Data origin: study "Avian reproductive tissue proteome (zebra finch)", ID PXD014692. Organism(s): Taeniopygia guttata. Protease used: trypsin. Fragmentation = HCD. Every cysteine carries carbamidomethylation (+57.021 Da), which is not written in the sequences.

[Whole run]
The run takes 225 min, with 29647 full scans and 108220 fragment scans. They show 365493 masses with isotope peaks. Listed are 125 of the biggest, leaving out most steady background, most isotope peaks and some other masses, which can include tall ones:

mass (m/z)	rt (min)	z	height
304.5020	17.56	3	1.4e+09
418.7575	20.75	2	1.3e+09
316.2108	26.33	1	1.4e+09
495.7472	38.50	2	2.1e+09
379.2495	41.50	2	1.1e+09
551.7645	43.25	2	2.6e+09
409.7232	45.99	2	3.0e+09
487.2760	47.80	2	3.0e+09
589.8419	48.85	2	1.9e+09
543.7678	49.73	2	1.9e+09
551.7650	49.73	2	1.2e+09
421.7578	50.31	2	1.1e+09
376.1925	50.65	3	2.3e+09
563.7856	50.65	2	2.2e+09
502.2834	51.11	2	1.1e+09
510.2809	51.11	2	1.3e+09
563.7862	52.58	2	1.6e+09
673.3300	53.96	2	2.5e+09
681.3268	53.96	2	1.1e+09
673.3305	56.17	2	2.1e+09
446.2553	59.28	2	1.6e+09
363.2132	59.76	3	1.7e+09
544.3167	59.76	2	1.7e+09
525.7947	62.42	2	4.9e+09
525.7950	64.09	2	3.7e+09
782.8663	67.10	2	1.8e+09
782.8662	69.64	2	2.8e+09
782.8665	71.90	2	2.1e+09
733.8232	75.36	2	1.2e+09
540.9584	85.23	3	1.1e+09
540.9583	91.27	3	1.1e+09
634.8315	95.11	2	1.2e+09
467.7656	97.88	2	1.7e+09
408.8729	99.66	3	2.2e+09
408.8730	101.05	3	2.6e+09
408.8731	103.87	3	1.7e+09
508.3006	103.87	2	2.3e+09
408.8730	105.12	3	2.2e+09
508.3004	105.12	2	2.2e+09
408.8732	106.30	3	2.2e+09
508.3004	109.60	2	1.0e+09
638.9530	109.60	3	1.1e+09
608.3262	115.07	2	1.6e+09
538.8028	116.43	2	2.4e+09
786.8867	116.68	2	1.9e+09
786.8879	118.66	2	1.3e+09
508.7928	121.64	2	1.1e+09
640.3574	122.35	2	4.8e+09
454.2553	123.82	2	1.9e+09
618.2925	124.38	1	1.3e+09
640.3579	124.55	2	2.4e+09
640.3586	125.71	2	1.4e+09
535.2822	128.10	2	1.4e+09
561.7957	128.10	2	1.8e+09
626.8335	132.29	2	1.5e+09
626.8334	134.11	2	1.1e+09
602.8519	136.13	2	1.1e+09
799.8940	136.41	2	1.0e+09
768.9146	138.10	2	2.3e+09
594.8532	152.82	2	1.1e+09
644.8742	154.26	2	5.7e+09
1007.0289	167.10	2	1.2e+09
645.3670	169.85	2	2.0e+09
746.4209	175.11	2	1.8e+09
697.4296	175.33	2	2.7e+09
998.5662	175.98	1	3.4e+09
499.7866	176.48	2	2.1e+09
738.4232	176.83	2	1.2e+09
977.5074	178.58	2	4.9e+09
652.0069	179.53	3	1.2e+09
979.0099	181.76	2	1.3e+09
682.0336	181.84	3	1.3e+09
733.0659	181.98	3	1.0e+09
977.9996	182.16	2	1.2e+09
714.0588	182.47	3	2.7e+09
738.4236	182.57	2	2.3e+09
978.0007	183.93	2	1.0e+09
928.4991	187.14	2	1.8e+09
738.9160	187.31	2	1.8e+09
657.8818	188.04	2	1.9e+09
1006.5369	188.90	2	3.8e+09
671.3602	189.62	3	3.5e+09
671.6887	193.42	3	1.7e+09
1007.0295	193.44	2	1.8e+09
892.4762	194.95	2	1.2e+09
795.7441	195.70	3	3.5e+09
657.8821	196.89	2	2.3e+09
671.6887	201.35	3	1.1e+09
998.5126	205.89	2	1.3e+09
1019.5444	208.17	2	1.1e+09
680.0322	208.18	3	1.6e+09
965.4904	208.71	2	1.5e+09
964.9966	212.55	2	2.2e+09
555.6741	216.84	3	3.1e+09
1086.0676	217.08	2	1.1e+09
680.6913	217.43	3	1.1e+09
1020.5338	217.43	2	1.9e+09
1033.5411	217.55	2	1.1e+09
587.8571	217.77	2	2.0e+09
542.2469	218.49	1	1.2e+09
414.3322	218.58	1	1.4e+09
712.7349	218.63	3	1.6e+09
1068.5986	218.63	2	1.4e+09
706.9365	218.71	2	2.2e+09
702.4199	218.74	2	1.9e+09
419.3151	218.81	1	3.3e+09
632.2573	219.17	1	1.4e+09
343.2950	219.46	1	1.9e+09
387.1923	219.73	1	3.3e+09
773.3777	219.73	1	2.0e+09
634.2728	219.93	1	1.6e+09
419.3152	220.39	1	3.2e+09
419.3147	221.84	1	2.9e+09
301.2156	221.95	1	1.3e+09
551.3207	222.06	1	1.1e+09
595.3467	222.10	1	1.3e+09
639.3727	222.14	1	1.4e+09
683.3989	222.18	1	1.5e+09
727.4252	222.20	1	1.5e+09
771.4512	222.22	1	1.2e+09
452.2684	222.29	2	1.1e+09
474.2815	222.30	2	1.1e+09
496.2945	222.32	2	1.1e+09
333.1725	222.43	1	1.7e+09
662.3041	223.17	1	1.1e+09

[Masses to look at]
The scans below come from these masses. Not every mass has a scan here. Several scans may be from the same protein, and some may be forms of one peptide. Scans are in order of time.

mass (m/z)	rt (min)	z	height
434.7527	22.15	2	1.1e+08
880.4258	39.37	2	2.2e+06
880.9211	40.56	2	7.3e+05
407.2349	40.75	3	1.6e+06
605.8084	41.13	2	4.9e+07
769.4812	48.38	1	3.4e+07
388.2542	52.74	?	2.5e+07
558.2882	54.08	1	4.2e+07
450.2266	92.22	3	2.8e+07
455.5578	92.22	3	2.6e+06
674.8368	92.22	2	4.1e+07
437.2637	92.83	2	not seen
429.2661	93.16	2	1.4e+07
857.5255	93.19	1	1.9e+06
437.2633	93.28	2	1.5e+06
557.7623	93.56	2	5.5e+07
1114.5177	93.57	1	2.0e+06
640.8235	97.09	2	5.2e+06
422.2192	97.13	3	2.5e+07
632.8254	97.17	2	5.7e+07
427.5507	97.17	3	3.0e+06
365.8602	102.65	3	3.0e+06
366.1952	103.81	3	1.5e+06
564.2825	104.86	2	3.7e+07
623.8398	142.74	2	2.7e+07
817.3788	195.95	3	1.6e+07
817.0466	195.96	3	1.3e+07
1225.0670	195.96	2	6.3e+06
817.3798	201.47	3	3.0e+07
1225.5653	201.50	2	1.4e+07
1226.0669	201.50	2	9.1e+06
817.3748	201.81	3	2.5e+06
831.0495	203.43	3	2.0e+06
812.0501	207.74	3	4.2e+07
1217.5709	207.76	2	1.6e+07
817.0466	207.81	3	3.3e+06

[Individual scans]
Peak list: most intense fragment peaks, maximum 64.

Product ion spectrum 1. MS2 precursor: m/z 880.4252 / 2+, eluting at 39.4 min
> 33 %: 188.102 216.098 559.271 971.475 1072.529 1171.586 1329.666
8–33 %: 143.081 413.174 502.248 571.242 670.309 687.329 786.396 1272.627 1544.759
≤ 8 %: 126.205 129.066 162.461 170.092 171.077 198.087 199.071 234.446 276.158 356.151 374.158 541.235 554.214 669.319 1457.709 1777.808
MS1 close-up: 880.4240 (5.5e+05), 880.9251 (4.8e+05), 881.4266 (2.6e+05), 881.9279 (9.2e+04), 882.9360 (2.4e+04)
Call: NTSQGTVTGQVQGPEEK (very high)
Source protein: acylphosphatase (ACYP2, A0A674H7A0)
Fragment matches: {"a2": 188.102, "b2-H2O": 198.087, "b2-NH3": 199.071, "b2": 216.098, "y2": 276.158, "b4-H2O": 413.174, "y4": 502.248, "y5": 559.271, "b6-H2O": 571.242, "y6-H2O": 669.319, "b7-H2O": 670.309, "y6": 687.329, "y7": 786.396, "y9": 971.475, "y10": 1072.529, "y11": 1171.586, "y12": 1272.627, "y13": 1329.666, "y14": 1457.709, "y15": 1544.759}

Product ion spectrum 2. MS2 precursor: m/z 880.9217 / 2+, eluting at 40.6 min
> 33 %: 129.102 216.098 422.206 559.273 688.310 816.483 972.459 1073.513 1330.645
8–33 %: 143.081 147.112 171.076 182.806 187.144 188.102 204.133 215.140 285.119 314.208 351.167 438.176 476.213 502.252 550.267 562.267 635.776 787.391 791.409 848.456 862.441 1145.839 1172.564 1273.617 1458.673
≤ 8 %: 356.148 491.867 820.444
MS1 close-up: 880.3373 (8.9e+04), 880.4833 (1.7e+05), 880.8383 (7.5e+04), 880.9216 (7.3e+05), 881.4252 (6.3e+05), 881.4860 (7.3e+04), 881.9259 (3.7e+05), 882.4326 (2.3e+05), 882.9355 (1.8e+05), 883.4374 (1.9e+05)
Relative to scan 1, this peptide measures about 0.99 Da heavier. Shared peaks include scan 1's b2, y4 and y5. Moved by the same mass: that scan's y6 to 688.310, y7 to 787.391, y9 to 972.459, y11 to 1172.564, y12 to 1273.617.
Call: NTSQGTVTGQVQ(+0.98)GPEEK (very high)
Source protein: acylphosphatase (ACYP2, A0A674H7A0)
Fragment matches: {"y1-H2O": 129.102, "y1": 147.112, "a2": 188.102, "b2": 216.098, "b3-H2O": 285.119, "y4": 502.252, "y5": 559.273, "y6": 688.310, "y7": 787.391, "y9": 972.459, "b11": 1073.513, "y11": 1172.564, "y12": 1273.617, "y13": 1330.645}

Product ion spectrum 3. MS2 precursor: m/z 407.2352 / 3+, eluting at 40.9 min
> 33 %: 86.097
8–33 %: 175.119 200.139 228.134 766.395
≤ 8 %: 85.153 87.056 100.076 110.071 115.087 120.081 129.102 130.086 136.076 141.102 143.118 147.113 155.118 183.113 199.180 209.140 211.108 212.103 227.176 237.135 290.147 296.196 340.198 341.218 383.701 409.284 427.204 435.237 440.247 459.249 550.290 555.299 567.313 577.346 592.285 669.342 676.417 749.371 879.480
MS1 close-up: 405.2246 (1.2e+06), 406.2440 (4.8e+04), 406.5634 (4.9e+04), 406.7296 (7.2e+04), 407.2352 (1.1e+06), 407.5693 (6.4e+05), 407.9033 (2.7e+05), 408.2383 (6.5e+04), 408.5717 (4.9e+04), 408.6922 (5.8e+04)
Call: INLIPNKHDR (very high)
Source protein: Heat shock protein 90 alpha family class A member 1 (HSP90AA1, A0A674H9R0)
Fragment matches: {"imm L/I": 86.097, "imm N": 87.056, "imm H": 110.071, "y1": 175.119, "internal-LI-CO": 199.180, "a2": 200.139, "b2-NH3": 211.108, "internal-PN": 212.103, "internal-LI": 227.176, "b2": 228.134, "y2": 290.147, "internal-PNK": 340.198, "b3": 341.218, "y6^2": 383.701, "y3": 427.204, "y7^2": 440.247, "y4": 555.299, "internal-PNKHD": 592.285, "y5": 669.342, "y6-NH3": 749.371, "y6": 766.395, "y7": 879.480}

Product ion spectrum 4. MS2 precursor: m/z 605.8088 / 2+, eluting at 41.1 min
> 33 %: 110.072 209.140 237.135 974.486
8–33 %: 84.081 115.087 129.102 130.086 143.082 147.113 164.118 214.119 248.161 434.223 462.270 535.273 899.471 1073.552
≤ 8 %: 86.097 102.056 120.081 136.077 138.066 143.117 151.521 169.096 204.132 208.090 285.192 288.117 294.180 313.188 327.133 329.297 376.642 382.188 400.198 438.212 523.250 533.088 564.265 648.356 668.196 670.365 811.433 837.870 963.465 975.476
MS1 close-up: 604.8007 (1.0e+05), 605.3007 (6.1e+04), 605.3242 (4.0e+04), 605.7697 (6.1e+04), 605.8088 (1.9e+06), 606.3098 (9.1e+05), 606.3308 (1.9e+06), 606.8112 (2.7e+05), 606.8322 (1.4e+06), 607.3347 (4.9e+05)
Call: HVYYITGETK (very high)
Source protein: Heat shock protein 90 alpha family class A member 1 (HSP90AA1, A0A674H9R0)
Fragment matches: {"imm K-NH3": 84.081, "imm L/I": 86.097, "imm E": 102.056, "imm H": 110.072, "y1-H2O": 129.102, "y1-NH3": 130.086, "imm Y": 136.077, "y1": 147.113, "a2": 209.140, "b2": 237.135, "y2": 248.161, "internal-TGE": 288.117, "internal-YY": 327.133, "b3-H2O": 382.188, "b3": 400.198, "y4": 434.223, "y5": 535.273, "y6": 648.356, "b8": 963.465, "y8": 974.486, "y9": 1073.552}

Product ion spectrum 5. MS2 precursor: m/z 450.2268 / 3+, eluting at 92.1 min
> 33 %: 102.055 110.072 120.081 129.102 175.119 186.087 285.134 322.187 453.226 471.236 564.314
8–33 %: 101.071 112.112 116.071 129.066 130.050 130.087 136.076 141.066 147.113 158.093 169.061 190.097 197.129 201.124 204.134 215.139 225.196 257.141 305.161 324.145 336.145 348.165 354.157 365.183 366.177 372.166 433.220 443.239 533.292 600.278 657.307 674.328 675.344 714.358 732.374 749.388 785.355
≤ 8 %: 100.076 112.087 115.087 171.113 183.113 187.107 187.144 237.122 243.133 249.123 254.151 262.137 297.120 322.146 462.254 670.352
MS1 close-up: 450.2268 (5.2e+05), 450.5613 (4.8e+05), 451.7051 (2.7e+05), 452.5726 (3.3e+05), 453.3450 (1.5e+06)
Call: HFSVEGQLEFR (very high)
Source protein: Heat shock protein 90 alpha family class A member 1 (HSP90AA1, A0A674H9R0)
Fragment matches: {"imm Q": 101.071, "imm E": 102.055, "imm H": 110.072, "imm R-NH3": 112.087, "imm F": 120.081, "y1-NH3": 158.093, "y1": 175.119, "internal-GQ": 186.087, "internal-SV": 187.107, "internal-LE-CO": 215.139, "internal-LE": 243.133, "a2": 257.141, "b2": 285.134, "y2-NH3": 305.161, "y2": 322.187, "b3-H2O": 354.157, "b3": 372.166, "y3-H2O": 433.220, "a4": 443.239, "b4-H2O": 453.226, "b4": 471.236, "y4": 564.314, "b5": 600.278, "y5-NH3": 675.344, "y6-NH3": 732.374, "y6": 749.388, "b7": 785.355}

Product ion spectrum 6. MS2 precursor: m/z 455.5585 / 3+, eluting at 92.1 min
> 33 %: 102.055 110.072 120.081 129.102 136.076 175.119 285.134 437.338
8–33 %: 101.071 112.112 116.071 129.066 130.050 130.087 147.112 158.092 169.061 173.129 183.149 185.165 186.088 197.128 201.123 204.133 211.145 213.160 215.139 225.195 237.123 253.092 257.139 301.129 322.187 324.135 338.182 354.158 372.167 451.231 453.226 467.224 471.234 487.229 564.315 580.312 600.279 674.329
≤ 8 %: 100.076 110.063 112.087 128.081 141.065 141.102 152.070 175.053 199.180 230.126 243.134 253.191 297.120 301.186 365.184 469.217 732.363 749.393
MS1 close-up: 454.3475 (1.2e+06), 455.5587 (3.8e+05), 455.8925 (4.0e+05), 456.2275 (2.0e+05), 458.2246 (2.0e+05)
Call: no peptide assigned

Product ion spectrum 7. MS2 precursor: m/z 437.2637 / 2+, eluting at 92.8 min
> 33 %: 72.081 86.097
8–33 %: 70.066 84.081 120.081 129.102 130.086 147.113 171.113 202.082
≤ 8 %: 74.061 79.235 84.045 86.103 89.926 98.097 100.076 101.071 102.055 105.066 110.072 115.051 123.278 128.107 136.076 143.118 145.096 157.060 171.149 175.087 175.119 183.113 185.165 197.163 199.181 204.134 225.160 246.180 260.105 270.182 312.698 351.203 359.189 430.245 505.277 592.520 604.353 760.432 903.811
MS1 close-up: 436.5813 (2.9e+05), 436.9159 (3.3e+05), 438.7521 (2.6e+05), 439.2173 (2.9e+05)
Call: LGVVGW(+15.99)VK (moderate)
Source protein: acylphosphatase (ACYP2, A0A674H7A0), if the peptide is right
Fragment matches: {"imm V": 72.081, "imm K-NH3": 84.081, "imm L/I": 86.097, "y1-H2O": 129.102, "y1-NH3": 130.086, "a2": 143.118, "y1": 147.113, "b2": 171.113, "y2": 246.180, "internal-GW(+15.99)": 260.105, "b3": 270.182, "y3-H2O": 430.245, "y4": 505.277, "y5": 604.353, "y7": 760.432}

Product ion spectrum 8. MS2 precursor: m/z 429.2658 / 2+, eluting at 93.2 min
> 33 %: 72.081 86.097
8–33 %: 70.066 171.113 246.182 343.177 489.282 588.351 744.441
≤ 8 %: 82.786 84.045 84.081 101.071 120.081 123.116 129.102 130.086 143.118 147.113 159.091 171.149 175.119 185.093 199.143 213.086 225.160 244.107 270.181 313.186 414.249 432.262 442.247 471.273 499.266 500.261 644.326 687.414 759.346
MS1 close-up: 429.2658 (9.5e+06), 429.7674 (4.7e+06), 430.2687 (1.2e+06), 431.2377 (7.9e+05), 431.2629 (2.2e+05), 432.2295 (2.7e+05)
Call: LGVVGWVK (very high)
Source protein: acylphosphatase (ACYP2, A0A674H7A0)
Fragment matches: {"imm V": 72.081, "imm K-NH3": 84.081, "imm L/I": 86.097, "y1-H2O": 129.102, "y1-NH3": 130.086, "a2": 143.118, "y1": 147.113, "imm W": 159.091, "b2": 171.113, "internal-VV-CO": 171.149, "internal-VV": 199.143, "internal-GW": 244.107, "y2": 246.182, "b3": 270.181, "internal-GVVG": 313.186, "internal-VGW": 343.177, "y3-H2O": 414.249, "y3": 432.262, "internal-VVGW": 442.247, "y4-H2O": 471.273, "y4": 489.282, "y5": 588.351, "y6": 687.414, "y7": 744.441}

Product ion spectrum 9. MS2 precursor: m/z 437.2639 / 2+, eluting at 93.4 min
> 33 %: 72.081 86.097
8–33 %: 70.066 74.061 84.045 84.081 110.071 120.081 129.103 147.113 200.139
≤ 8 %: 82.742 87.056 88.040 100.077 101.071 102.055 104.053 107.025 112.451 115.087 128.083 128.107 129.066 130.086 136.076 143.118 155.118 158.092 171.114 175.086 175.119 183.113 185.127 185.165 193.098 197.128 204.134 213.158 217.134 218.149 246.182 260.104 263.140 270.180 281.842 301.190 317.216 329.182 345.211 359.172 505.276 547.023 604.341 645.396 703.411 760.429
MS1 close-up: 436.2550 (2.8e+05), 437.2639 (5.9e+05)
Compared with scan 8, this peptide measures about 16.00 Da heavier. Recurring here: scan 8's b2, b3, y1 and y2. Moved by the same mass: that scan's y4 to 505.276, y5 to 604.341, y6 to 703.411, y7 to 760.429.
Call: LGVVGW(+15.99)VK (moderate)
Source protein: acylphosphatase (ACYP2, A0A674H7A0), if the peptide is right
Fragment matches: {"imm V": 72.081, "imm K-NH3": 84.081, "imm L/I": 86.097, "y1-H2O": 129.103, "y1-NH3": 130.086, "a2": 143.118, "y1": 147.113, "b2": 171.114, "y2": 246.182, "internal-GW(+15.99)": 260.104, "b3": 270.180, "internal-VGW(+15.99)": 359.172, "y4": 505.276, "y5": 604.341, "y6": 703.411, "y7": 760.429}

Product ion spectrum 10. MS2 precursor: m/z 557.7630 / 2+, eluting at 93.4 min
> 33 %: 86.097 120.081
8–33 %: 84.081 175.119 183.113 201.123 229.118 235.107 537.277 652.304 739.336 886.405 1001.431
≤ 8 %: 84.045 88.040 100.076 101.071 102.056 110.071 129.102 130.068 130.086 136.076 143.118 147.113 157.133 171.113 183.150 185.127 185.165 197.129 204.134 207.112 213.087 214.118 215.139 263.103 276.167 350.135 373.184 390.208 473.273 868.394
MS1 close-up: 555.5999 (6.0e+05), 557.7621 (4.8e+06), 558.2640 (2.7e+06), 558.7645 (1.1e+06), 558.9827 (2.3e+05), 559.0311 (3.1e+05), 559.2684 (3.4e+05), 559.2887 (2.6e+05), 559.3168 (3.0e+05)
Call: LDFSDFNTR (very high)
Source protein: acylphosphatase (ACYP2, A0A674H7A0)
Fragment matches: {"imm L/I": 86.097, "imm D": 88.040, "imm F": 120.081, "y1": 175.119, "a2": 201.123, "internal-FS-CO": 207.112, "b2": 229.118, "internal-FS": 235.107, "internal-DF": 263.103, "y2": 276.167, "internal-DFS": 350.135, "y3-NH3": 373.184, "y3": 390.208, "y4": 537.277, "y5": 652.304, "y6": 739.336, "y7-H2O": 868.394, "y7": 886.405, "y8": 1001.431}

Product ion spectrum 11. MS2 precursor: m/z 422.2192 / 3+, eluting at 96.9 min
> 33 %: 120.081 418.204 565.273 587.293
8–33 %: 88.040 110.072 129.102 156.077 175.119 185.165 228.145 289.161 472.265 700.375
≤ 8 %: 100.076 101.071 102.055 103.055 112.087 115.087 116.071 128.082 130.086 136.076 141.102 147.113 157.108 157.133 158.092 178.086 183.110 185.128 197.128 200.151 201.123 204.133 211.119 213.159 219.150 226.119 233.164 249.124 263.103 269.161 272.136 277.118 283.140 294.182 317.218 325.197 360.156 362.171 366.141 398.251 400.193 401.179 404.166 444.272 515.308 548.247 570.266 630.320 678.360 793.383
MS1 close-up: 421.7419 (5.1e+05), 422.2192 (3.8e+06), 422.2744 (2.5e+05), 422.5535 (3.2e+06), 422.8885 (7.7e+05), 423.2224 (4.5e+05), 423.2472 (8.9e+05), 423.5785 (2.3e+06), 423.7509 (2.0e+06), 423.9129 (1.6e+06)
Call: RAPFDLFENR (very high)
Source protein: Heat shock protein 90 alpha family class A member 1 (HSP90AA1, A0A674H9R0)
Fragment matches: {"imm D": 88.040, "imm E": 102.055, "imm R-NH3": 112.087, "imm F": 120.081, "y1-H2O": 157.108, "y1-NH3": 158.092, "y1": 175.119, "a2": 200.151, "b2-NH3": 211.119, "b2": 228.145, "internal-FE-CO": 249.124, "internal-FD": 263.103, "y2-NH3": 272.136, "internal-FE": 277.118, "y4^2": 283.140, "y2": 289.161, "b3": 325.197, "internal-PFD": 360.156, "y3-H2O": 400.193, "y3-NH3": 401.179, "y3": 418.204, "a4": 444.272, "b4": 472.265, "y4-NH3": 548.247, "y4": 565.273, "b5-NH3": 570.266, "b5": 587.293, "y5": 678.360, "b6": 700.375, "y6": 793.383}

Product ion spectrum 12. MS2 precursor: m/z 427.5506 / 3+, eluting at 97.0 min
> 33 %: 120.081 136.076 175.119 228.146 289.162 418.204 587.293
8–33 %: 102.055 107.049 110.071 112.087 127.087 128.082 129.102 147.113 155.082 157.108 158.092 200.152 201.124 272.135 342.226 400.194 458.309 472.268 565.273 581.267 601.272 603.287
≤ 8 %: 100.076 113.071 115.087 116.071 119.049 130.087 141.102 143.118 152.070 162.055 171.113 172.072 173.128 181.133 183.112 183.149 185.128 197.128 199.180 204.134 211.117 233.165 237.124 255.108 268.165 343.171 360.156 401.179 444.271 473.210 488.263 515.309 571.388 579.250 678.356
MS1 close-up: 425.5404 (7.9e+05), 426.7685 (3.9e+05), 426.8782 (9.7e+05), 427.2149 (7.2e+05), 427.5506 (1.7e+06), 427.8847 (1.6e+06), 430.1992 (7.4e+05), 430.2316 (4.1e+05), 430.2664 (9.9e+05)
Relative to scan 11, this peptide measures about 15.99 Da heavier. Recurring here: scan 11's b2, y1, y2, y3, y4 and y5. Moved by the same mass: scan 11's b4 to 488.263, b5 to 603.287.
Call: RAP(+15.99)FDLFENR (moderate)
Source protein: Heat shock protein 90 alpha family class A member 1 (HSP90AA1, A0A674H9R0), if the peptide is right
Fragment matches: {"imm E": 102.055, "imm R-NH3": 112.087, "imm F": 120.081, "y1-H2O": 157.108, "y1-NH3": 158.092, "y1": 175.119, "a2": 200.152, "b2-NH3": 211.117, "b2": 228.146, "y2-NH3": 272.135, "y2": 289.162, "y3-H2O": 400.194, "y3-NH3": 401.179, "y3": 418.204, "b4": 488.263, "y4": 565.273, "b5": 603.287, "y5": 678.356}

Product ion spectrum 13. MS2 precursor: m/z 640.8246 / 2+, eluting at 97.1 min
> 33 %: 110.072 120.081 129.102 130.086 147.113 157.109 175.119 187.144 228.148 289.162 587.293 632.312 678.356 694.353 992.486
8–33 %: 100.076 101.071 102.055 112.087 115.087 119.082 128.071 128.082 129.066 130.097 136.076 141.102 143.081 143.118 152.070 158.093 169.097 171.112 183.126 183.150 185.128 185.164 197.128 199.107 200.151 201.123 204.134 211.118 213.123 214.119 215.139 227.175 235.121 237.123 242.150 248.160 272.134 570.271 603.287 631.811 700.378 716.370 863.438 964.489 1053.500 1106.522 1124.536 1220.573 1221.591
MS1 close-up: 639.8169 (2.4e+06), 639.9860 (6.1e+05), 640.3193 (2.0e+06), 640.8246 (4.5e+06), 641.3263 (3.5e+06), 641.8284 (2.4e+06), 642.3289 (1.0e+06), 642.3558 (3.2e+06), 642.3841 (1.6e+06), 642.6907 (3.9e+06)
Call: RAP(+15.99)FDLFENR (very low)
Source protein: Heat shock protein 90 alpha family class A member 1 (HSP90AA1, A0A674H9R0), if the peptide is right
Fragment matches: {"imm E": 102.055, "imm R-NH3": 112.087, "imm F": 120.081, "y1-H2O": 157.109, "y1-NH3": 158.093, "y1": 175.119, "a2": 200.151, "b2-NH3": 211.118, "b2": 228.148, "y2-NH3": 272.134, "y2": 289.162, "b5": 603.287, "prec-H2O^2": 631.811, "prec-NH3^2": 632.312, "y5": 678.356, "b6": 716.370, "b7": 863.438, "a8": 964.489, "b8": 992.486, "y8": 1053.500, "b9": 1106.522, "y9": 1124.536}

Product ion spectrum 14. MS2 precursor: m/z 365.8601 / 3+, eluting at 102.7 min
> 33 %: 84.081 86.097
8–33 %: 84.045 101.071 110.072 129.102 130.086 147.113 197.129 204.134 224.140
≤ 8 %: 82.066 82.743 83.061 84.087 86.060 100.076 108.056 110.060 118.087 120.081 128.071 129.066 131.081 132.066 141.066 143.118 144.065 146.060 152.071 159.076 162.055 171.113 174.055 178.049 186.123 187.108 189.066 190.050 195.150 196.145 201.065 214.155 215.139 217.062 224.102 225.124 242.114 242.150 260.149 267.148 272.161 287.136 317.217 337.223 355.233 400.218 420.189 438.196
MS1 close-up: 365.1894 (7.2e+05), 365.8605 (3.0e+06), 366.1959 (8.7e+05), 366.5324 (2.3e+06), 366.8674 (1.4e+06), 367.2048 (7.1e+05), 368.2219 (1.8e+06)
Call: VAFTGSTEVGK (low)
Source protein: retinal dehydrogenase (ALDH1A1, H0YRB4), if the peptide is right
Fragment matches: {"imm E-H2O": 84.045, "imm K-NH3": 84.081, "imm F": 120.081, "y1-H2O": 129.102, "y1-NH3": 130.086, "a2": 143.118, "y1": 147.113, "b2": 171.113, "y2-H2O": 186.123, "y2-NH3": 187.108, "y2": 204.134, "y5^2": 267.148}

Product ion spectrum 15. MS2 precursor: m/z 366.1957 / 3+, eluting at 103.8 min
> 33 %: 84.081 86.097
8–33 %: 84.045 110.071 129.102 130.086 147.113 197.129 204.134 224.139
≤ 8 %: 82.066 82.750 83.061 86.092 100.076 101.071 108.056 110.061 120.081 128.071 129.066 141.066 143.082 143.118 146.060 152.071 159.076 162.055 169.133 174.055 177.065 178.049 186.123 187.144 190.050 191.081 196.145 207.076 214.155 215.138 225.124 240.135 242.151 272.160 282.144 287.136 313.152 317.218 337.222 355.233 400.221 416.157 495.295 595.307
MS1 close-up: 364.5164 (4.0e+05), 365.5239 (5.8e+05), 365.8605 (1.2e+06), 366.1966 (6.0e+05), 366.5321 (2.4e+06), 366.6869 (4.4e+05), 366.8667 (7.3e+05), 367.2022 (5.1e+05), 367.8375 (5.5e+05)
Call: VAFTGSTEVGK picked at isotope +1 (low)
Source protein: retinal dehydrogenase (ALDH1A1, H0YRB4), if the peptide is right
Fragment matches: {"imm E-H2O": 84.045, "imm K-NH3": 84.081, "imm F": 120.081, "y1-H2O": 129.102, "y1-NH3": 130.086, "a2": 143.118, "y1": 147.113, "y2-H2O": 186.123, "y2": 204.134}

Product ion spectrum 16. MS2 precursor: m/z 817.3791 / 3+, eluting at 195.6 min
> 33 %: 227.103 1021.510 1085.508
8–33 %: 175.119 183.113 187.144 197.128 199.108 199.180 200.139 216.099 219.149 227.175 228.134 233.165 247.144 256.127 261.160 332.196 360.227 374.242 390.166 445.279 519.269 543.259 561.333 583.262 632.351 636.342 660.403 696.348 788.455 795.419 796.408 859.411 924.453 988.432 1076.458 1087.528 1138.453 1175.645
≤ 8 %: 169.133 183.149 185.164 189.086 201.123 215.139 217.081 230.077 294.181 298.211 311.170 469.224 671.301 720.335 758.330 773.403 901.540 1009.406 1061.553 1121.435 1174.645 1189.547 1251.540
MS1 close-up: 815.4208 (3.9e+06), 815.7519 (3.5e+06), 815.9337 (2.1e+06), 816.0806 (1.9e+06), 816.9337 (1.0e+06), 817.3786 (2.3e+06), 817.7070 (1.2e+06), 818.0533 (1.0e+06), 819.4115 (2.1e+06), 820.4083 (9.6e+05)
Call: VFIMDNCEELIPEYLNFM(+15.99)R picked at isotope +1 (very high)
Source protein: Heat shock protein 90 alpha family class A member 1 (HSP90AA1, A0A674H9R0)
Fragment matches: {"y1": 175.119, "a2": 219.149, "b2": 247.144, "b3": 360.227, "internal-PEY": 390.166, "y3": 469.224, "y4-CH4SO": 519.269, "y8^2": 543.259, "y4": 583.262, "y5-CH4SO": 632.351, "y5": 696.348, "b6": 720.335, "y6-CH4SO": 795.419, "y6": 859.411, "y7-CH4SO": 924.453, "b8": 1009.406, "y8-CH4SO": 1021.510, "y8": 1085.508, "b9-NH3": 1121.435, "b9": 1138.453, "b10": 1251.540}

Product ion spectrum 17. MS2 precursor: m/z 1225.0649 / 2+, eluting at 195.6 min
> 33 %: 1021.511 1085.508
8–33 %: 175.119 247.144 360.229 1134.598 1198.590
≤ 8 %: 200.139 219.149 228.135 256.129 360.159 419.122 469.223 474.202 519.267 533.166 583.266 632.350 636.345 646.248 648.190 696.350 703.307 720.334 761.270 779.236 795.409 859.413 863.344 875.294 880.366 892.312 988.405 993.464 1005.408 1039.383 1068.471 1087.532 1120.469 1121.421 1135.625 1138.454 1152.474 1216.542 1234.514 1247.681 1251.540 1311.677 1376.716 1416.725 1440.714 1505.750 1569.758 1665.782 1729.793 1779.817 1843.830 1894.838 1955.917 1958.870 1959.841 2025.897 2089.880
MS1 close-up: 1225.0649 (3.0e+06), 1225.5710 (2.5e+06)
Call: VFIMDNCEELIPEYLNFM(+15.99)R (very high)
Source protein: Heat shock protein 90 alpha family class A member 1 (HSP90AA1, A0A674H9R0)
Fragment matches: {"y1": 175.119, "internal-LN-CO": 200.139, "a2": 219.149, "internal-LN": 228.135, "b2": 247.144, "internal-IMD": 360.159, "b3": 360.229, "internal-CEE": 419.122, "y3": 469.223, "internal-IMDN": 474.202, "y4-CH4SO": 519.267, "internal-NCEE": 533.166, "y4": 583.266, "y5-CH4SO": 632.350, "y5": 696.350, "b6-NH3": 703.307, "b6": 720.334, "y6-CH4SO": 795.409, "y6": 859.413, "b7-NH3": 863.344, "b7": 880.366, "y8-CH4SO": 1021.511, "y8": 1085.508, "b9-NH3": 1121.421, "y9-CH4SO": 1134.598, "b9": 1138.454, "y9": 1198.590, "prec-NH3^2": 1216.542, "b10-NH3": 1234.514, "y10-CH4SO": 1247.681, "b10": 1251.540, "y10": 1311.677, "y11-CH4SO": 1376.716, "y11": 1440.714, "y12": 1569.758, "y13": 1729.793, "y14": 1843.830, "y15": 1958.870, "y16-CH4SO": 2025.897}

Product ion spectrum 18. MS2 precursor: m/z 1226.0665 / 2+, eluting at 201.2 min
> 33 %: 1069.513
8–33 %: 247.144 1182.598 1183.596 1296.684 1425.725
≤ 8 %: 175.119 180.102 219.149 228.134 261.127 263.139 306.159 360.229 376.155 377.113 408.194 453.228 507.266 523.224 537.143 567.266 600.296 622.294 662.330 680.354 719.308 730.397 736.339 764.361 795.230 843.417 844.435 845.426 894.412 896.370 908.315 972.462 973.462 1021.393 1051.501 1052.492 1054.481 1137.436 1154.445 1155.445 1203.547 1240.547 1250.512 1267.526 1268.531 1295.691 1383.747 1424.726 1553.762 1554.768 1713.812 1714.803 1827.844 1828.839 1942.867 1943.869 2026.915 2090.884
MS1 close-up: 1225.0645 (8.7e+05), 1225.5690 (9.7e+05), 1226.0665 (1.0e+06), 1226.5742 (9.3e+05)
Call: VFIM(+15.99)DNCEELIPEYLNFMR picked at isotope +2 (very high)
Source protein: Heat shock protein 90 alpha family class A member 1 (HSP90AA1, A0A674H9R0)
Fragment matches: {"y1": 175.119, "a2": 219.149, "internal-LN": 228.134, "b2": 247.144, "internal-IM(+15.99)": 261.127, "y2": 306.159, "b3": 360.229, "internal-IM(+15.99)D": 376.155, "internal-M(+15.99)DN": 377.113, "internal-FIM(+15.99)": 408.194, "y3": 453.228, "b4": 507.266, "internal-FIM(+15.99)D": 523.224, "internal-M(+15.99)DNC": 537.143, "y4": 567.266, "b5": 622.294, "y5": 680.354, "b6-NH3": 719.308, "b6": 736.339, "internal-PEYLNF": 764.361, "y6": 843.417, "b7": 896.370, "y7": 972.462, "y7 iso1": 973.462, "y8-H2O": 1051.501, "y8-NH3": 1052.492, "y8": 1069.513, "b9-NH3": 1137.436, "b9": 1154.445, "b9 iso1": 1155.445, "y9": 1182.598, "y9 iso1": 1183.596, "b10-NH3": 1250.512, "b10": 1267.526, "b10 iso1": 1268.531, "y10": 1295.691, "y10 iso1": 1296.684, "y11": 1424.726, "y11 iso1": 1425.725, "y12": 1553.762, "y12 iso1": 1554.768, "y13": 1713.812, "y13 iso1": 1714.803, "y14": 1827.844, "y14 iso1": 1828.839, "y15": 1942.867, "y15 iso1": 1943.869}

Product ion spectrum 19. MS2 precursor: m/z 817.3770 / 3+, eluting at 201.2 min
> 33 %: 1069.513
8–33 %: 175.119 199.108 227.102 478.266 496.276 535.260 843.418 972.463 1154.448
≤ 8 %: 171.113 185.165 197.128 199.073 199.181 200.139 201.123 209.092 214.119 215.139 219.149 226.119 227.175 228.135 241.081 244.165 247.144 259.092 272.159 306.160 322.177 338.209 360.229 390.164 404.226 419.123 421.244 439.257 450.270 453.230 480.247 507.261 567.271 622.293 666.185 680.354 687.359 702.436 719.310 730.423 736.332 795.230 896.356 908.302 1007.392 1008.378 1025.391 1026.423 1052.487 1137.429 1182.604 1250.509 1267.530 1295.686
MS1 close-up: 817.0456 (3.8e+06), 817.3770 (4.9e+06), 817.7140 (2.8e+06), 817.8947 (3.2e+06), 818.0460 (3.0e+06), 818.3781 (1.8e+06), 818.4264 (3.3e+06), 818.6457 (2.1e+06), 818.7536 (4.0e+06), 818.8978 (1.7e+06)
Call: VFIM(+15.99)DNCEELIPEYLNFMR picked at isotope +1 (very high)
Source protein: Heat shock protein 90 alpha family class A member 1 (HSP90AA1, A0A674H9R0)
Fragment matches: {"y1": 175.119, "internal-PE-CO": 199.108, "internal-LI-CO": 199.181, "internal-LN-CO": 200.139, "internal-PE-H2O": 209.092, "a2": 219.149, "internal-PE": 227.102, "internal-LI": 227.175, "internal-LN": 228.135, "internal-EE-H2O": 241.081, "b2": 247.144, "internal-EE": 259.092, "y2": 306.160, "b3": 360.229, "internal-PEY": 390.164, "internal-CEE": 419.123, "y3": 453.230, "b4": 507.261, "y8^2": 535.260, "y4": 567.271, "b5": 622.293, "y5": 680.354, "b6-NH3": 719.310, "b6": 736.332, "y6": 843.418, "b7": 896.356, "y7": 972.463, "b8-H2O": 1007.392, "b8-NH3": 1008.378, "b8": 1025.391, "y8-NH3": 1052.487, "y8": 1069.513, "b9-NH3": 1137.429, "b9": 1154.448, "y9": 1182.604, "b10-NH3": 1250.509, "b10": 1267.530, "y10": 1295.686}

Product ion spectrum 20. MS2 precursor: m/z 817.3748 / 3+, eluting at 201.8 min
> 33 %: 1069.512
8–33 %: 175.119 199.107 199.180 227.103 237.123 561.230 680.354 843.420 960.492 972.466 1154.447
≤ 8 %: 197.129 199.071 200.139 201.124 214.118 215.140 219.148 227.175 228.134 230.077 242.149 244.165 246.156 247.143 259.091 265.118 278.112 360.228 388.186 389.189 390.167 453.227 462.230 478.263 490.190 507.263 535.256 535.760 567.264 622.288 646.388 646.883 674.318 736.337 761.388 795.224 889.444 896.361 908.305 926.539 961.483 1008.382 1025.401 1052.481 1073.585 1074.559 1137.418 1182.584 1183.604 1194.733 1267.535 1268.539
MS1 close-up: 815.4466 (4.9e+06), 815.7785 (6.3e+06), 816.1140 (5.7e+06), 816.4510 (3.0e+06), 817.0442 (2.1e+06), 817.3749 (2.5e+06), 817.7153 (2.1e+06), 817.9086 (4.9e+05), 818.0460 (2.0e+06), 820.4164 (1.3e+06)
Call: VFIM(+15.99)DNCEELIPEYLNFMR picked at isotope +1 (very high)
Source protein: Heat shock protein 90 alpha family class A member 1 (HSP90AA1, A0A674H9R0)
Fragment matches: {"y1": 175.119, "internal-PE-CO": 199.107, "internal-LI-CO": 199.180, "internal-LN-CO": 200.139, "a2": 219.148, "internal-PE": 227.103, "internal-LI": 227.175, "internal-LN": 228.134, "internal-DN": 230.077, "b2": 247.143, "internal-EE": 259.091, "b3": 360.228, "internal-PEY": 390.167, "y3": 453.227, "b4": 507.263, "y8^2": 535.256, "y8^2 iso1": 535.760, "y4": 567.264, "b5": 622.288, "y5": 680.354, "b6": 736.337, "y6": 843.420, "b7": 896.361, "y7": 972.466, "b8-NH3": 1008.382, "b8": 1025.401, "y8-NH3": 1052.481, "y8": 1069.512, "b9-NH3": 1137.418, "b9": 1154.447, "y9": 1182.584, "b10": 1267.535, "b10 iso1": 1268.539}

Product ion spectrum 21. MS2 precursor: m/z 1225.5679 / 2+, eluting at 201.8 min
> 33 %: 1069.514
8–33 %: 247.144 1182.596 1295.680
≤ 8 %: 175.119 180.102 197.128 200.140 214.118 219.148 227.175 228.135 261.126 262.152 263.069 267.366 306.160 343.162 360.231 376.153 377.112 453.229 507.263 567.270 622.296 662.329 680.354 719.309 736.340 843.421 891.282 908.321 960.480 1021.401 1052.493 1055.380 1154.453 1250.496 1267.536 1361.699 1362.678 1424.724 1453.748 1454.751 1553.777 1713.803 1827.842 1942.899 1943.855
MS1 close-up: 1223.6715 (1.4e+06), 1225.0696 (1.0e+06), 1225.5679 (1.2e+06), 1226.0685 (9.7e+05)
Call: VFIM(+15.99)DNCEELIPEYLNFMR picked at isotope +1 (very high)
Source protein: Heat shock protein 90 alpha family class A member 1 (HSP90AA1, A0A674H9R0)
Fragment matches: {"y1": 175.119, "internal-LN-CO": 200.140, "a2": 219.148, "internal-LI": 227.175, "internal-LN": 228.135, "b2": 247.144, "internal-IM(+15.99)": 261.126, "internal-M(+15.99)D": 263.069, "y2": 306.160, "b3": 360.231, "internal-IM(+15.99)D": 376.153, "internal-M(+15.99)DN": 377.112, "y3": 453.229, "b4": 507.263, "y4": 567.270, "b5": 622.296, "y5": 680.354, "b6-NH3": 719.309, "b6": 736.340, "y6": 843.421, "y8-NH3": 1052.493, "y8": 1069.514, "b9": 1154.453, "y9": 1182.596, "b10-NH3": 1250.496, "b10": 1267.536, "y10": 1295.680, "y11": 1424.724, "y12": 1553.777, "y13": 1713.803, "y14": 1827.842}

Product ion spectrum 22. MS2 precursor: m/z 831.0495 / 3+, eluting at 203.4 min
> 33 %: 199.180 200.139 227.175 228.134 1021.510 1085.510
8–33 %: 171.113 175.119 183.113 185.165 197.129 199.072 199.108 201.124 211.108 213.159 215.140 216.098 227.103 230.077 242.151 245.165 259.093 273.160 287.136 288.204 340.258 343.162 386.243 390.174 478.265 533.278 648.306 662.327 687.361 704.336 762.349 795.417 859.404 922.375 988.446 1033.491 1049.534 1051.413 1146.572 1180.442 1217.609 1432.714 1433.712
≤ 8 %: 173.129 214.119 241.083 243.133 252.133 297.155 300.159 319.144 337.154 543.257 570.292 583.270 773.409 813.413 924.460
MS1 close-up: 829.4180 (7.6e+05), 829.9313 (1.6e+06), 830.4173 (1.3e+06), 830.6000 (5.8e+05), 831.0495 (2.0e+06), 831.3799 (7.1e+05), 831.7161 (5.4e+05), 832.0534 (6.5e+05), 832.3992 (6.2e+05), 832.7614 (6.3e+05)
Relative to scan 17, the neutral mass is about 42.01 Da heavier. Shared peaks include that scan's y1, y4, y6 and y8. Moved by the same mass: that scan's b6 to 762.349, b7 to 922.375, b9 to 1180.442.
Call: (+42.01)-VFIMDNCEELIPEYLNFM(+15.99)R (high)
Source protein: Heat shock protein 90 alpha family class A member 1 (HSP90AA1, A0A674H9R0)
Fragment matches: {"y1": 175.119, "b4": 533.278, "y8^2": 543.257, "y4": 583.270, "b5": 648.306, "b6": 762.349, "y6-CH4SO": 795.417, "y6": 859.404, "b7": 922.375, "y7-CH4SO": 924.460, "y7": 988.446, "y8-CH4SO": 1021.510, "b8": 1051.413, "y8": 1085.510, "b9": 1180.442}

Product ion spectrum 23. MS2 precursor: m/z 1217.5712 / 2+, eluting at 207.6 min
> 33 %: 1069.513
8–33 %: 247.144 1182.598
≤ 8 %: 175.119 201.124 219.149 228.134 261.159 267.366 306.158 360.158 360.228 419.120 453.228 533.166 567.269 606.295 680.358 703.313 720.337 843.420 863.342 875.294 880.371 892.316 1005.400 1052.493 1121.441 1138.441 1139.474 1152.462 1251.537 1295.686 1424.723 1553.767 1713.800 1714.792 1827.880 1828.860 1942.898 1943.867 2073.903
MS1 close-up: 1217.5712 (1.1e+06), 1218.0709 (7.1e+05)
Call: VFIMDNCEELIPEYLNFMR picked at isotope +1 (very high)
Source protein: Heat shock protein 90 alpha family class A member 1 (HSP90AA1, A0A674H9R0)
Fragment matches: {"y1": 175.119, "a2": 219.149, "internal-LN": 228.134, "b2": 247.144, "internal-FI": 261.159, "y2": 306.158, "internal-IMD": 360.158, "b3": 360.228, "internal-CEE": 419.120, "y3": 453.228, "internal-NCEE": 533.166, "y4": 567.269, "b5": 606.295, "y5": 680.358, "b6-NH3": 703.313, "b6": 720.337, "y6": 843.420, "b7-NH3": 863.342, "b7": 880.371, "y8-NH3": 1052.493, "y8": 1069.513, "y9": 1182.598, "b10": 1251.537, "y10": 1295.686, "y11": 1424.723, "y12": 1553.767, "y13": 1713.800, "y13 iso1": 1714.792, "y16": 2073.903}

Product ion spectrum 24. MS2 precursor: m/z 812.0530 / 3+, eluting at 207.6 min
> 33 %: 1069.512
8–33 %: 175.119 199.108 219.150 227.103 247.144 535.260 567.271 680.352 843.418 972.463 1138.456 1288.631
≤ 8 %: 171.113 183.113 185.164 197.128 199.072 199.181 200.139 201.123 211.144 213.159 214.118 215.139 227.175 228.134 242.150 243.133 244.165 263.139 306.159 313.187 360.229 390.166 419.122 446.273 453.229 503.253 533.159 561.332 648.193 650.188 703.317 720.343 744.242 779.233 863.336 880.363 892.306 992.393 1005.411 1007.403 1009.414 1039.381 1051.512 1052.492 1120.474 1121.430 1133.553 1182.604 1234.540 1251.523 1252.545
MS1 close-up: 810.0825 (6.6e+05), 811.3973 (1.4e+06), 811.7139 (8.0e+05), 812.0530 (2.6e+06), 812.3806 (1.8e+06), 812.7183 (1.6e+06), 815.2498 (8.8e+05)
Call: VFIMDNCEELIPEYLNFMR picked at isotope +1 (very high)
Source protein: Heat shock protein 90 alpha family class A member 1 (HSP90AA1, A0A674H9R0)
Fragment matches: {"y1": 175.119, "internal-PE-CO": 199.108, "internal-LI-CO": 199.181, "internal-LN-CO": 200.139, "internal-IP": 211.144, "internal-EL-CO": 215.139, "a2": 219.150, "internal-PE": 227.103, "internal-LI": 227.175, "internal-LN": 228.134, "internal-EL": 243.133, "b2": 247.144, "y2": 306.159, "b3": 360.229, "internal-PEY": 390.166, "internal-CEE": 419.122, "y3": 453.229, "internal-IPEY": 503.253, "y8^2": 535.260, "y4": 567.271, "y5": 680.352, "b6-NH3": 703.317, "b6": 720.343, "y6": 843.418, "b7-NH3": 863.336, "b7": 880.363, "y7": 972.463, "b8-NH3": 992.393, "b8": 1009.414, "y8-H2O": 1051.512, "y8-NH3": 1052.492, "y8": 1069.512, "b9-NH3": 1121.430, "b9": 1138.456, "y9": 1182.604}

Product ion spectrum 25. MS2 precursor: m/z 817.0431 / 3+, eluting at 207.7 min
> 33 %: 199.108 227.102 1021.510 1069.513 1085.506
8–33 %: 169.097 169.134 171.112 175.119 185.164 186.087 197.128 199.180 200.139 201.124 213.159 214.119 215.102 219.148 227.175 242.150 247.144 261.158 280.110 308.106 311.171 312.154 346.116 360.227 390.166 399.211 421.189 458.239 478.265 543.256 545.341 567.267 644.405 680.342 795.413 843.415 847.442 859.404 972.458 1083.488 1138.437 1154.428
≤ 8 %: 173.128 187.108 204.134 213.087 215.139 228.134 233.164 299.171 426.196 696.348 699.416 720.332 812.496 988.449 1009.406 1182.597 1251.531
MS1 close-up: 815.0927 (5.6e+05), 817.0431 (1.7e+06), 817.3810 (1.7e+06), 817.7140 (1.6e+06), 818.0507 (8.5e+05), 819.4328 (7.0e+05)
The same neutral mass as scan 17, in a different charge state, but 12 min later. Shared peaks include that scan's b3, b6, b9, b10, y1, y5, y6 and y8.
Call: VFIMDNCEELIPEYLNFM(+15.99)R (high)
Source protein: Heat shock protein 90 alpha family class A member 1 (HSP90AA1, A0A674H9R0)
Fragment matches: {"y1": 175.119, "a2": 219.148, "b2": 247.144, "b3": 360.227, "internal-PEY": 390.166, "y8^2": 543.256, "y5": 696.348, "b6": 720.332, "y6-CH4SO": 795.413, "y6": 859.404, "y7": 988.449, "b8": 1009.406, "y8-CH4SO": 1021.510, "y8": 1085.506, "b9": 1138.437, "b10": 1251.531}

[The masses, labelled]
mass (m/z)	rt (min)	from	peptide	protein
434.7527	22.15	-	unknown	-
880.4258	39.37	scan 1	NTSQGTVTGQVQGPEEK	ACYP2
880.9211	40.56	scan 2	NTSQGTVTGQVQ(+0.98)GPEEK	ACYP2
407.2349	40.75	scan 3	INLIPNKHDR	HSP90AA1
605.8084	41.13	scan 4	HVYYITGETK	HSP90AA1
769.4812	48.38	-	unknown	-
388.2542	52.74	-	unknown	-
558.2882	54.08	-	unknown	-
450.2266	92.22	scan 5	HFSVEGQLEFR	HSP90AA1
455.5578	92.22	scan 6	unknown	-
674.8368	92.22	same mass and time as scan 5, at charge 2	HFSVEGQLEFR	HSP90AA1
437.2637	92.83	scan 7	LGVVGW(+15.99)VK (uncertain)	ACYP2, if the peptide is right
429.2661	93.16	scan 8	LGVVGWVK	ACYP2
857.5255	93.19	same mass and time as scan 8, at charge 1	LGVVGWVK	ACYP2
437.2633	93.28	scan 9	LGVVGW(+15.99)VK (uncertain)	ACYP2, if the peptide is right
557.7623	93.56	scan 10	LDFSDFNTR	ACYP2
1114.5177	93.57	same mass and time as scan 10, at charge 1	LDFSDFNTR	ACYP2
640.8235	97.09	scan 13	RAP(+15.99)FDLFENR (only a guess)	HSP90AA1, if the peptide is right
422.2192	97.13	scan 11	RAPFDLFENR	HSP90AA1
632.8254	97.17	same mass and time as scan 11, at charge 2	RAPFDLFENR	HSP90AA1
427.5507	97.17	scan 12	RAP(+15.99)FDLFENR (uncertain)	HSP90AA1, if the peptide is right
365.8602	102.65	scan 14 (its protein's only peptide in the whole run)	VAFTGSTEVGK (uncertain)	ALDH1A1, if the peptide is right (rests on one peptide)
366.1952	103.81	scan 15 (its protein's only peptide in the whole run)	VAFTGSTEVGK picked at isotope +1 (uncertain)	ALDH1A1, if the peptide is right (rests on one peptide)
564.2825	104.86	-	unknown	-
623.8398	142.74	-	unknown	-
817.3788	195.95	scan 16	VFIMDNCEELIPEYLNFM(+15.99)R picked at isotope +1	HSP90AA1
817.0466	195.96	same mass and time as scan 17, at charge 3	VFIMDNCEELIPEYLNFM(+15.99)R	HSP90AA1
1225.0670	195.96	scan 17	VFIMDNCEELIPEYLNFM(+15.99)R	HSP90AA1
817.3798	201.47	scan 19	VFIM(+15.99)DNCEELIPEYLNFMR picked at isotope +1	HSP90AA1
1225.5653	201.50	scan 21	VFIM(+15.99)DNCEELIPEYLNFMR picked at isotope +1	HSP90AA1
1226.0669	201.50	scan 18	VFIM(+15.99)DNCEELIPEYLNFMR picked at isotope +2	HSP90AA1
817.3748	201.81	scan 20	VFIM(+15.99)DNCEELIPEYLNFMR picked at isotope +1	HSP90AA1
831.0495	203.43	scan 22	(+42.01)-VFIMDNCEELIPEYLNFM(+15.99)R	HSP90AA1
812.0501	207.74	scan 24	VFIMDNCEELIPEYLNFMR picked at isotope +1	HSP90AA1
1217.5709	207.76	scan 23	VFIMDNCEELIPEYLNFMR picked at isotope +1	HSP90AA1
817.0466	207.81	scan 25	VFIMDNCEELIPEYLNFM(+15.99)R	HSP90AA1

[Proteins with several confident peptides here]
- Scans 1, 2, 8 and 10: 3 peptides of acylphosphatase (ACYP2, A0A674H7A0). These scans cover residues 143-167 and 199-207 of its 208 residues. Scans 7 and 9 may belong here too.
- Scans 3, 4, 5, 11, 16, 17, 18, 19, 20, 21, 22, 23, 24 and 25: 5 peptides of Heat shock protein 90 alpha family class A member 1 (HSP90AA1, A0A674H9R0). These scans cover residues 77-86, 324-334, 342-351, 364-382 and 486-495 of its 762 residues. Scans 12 and 13 may belong here too.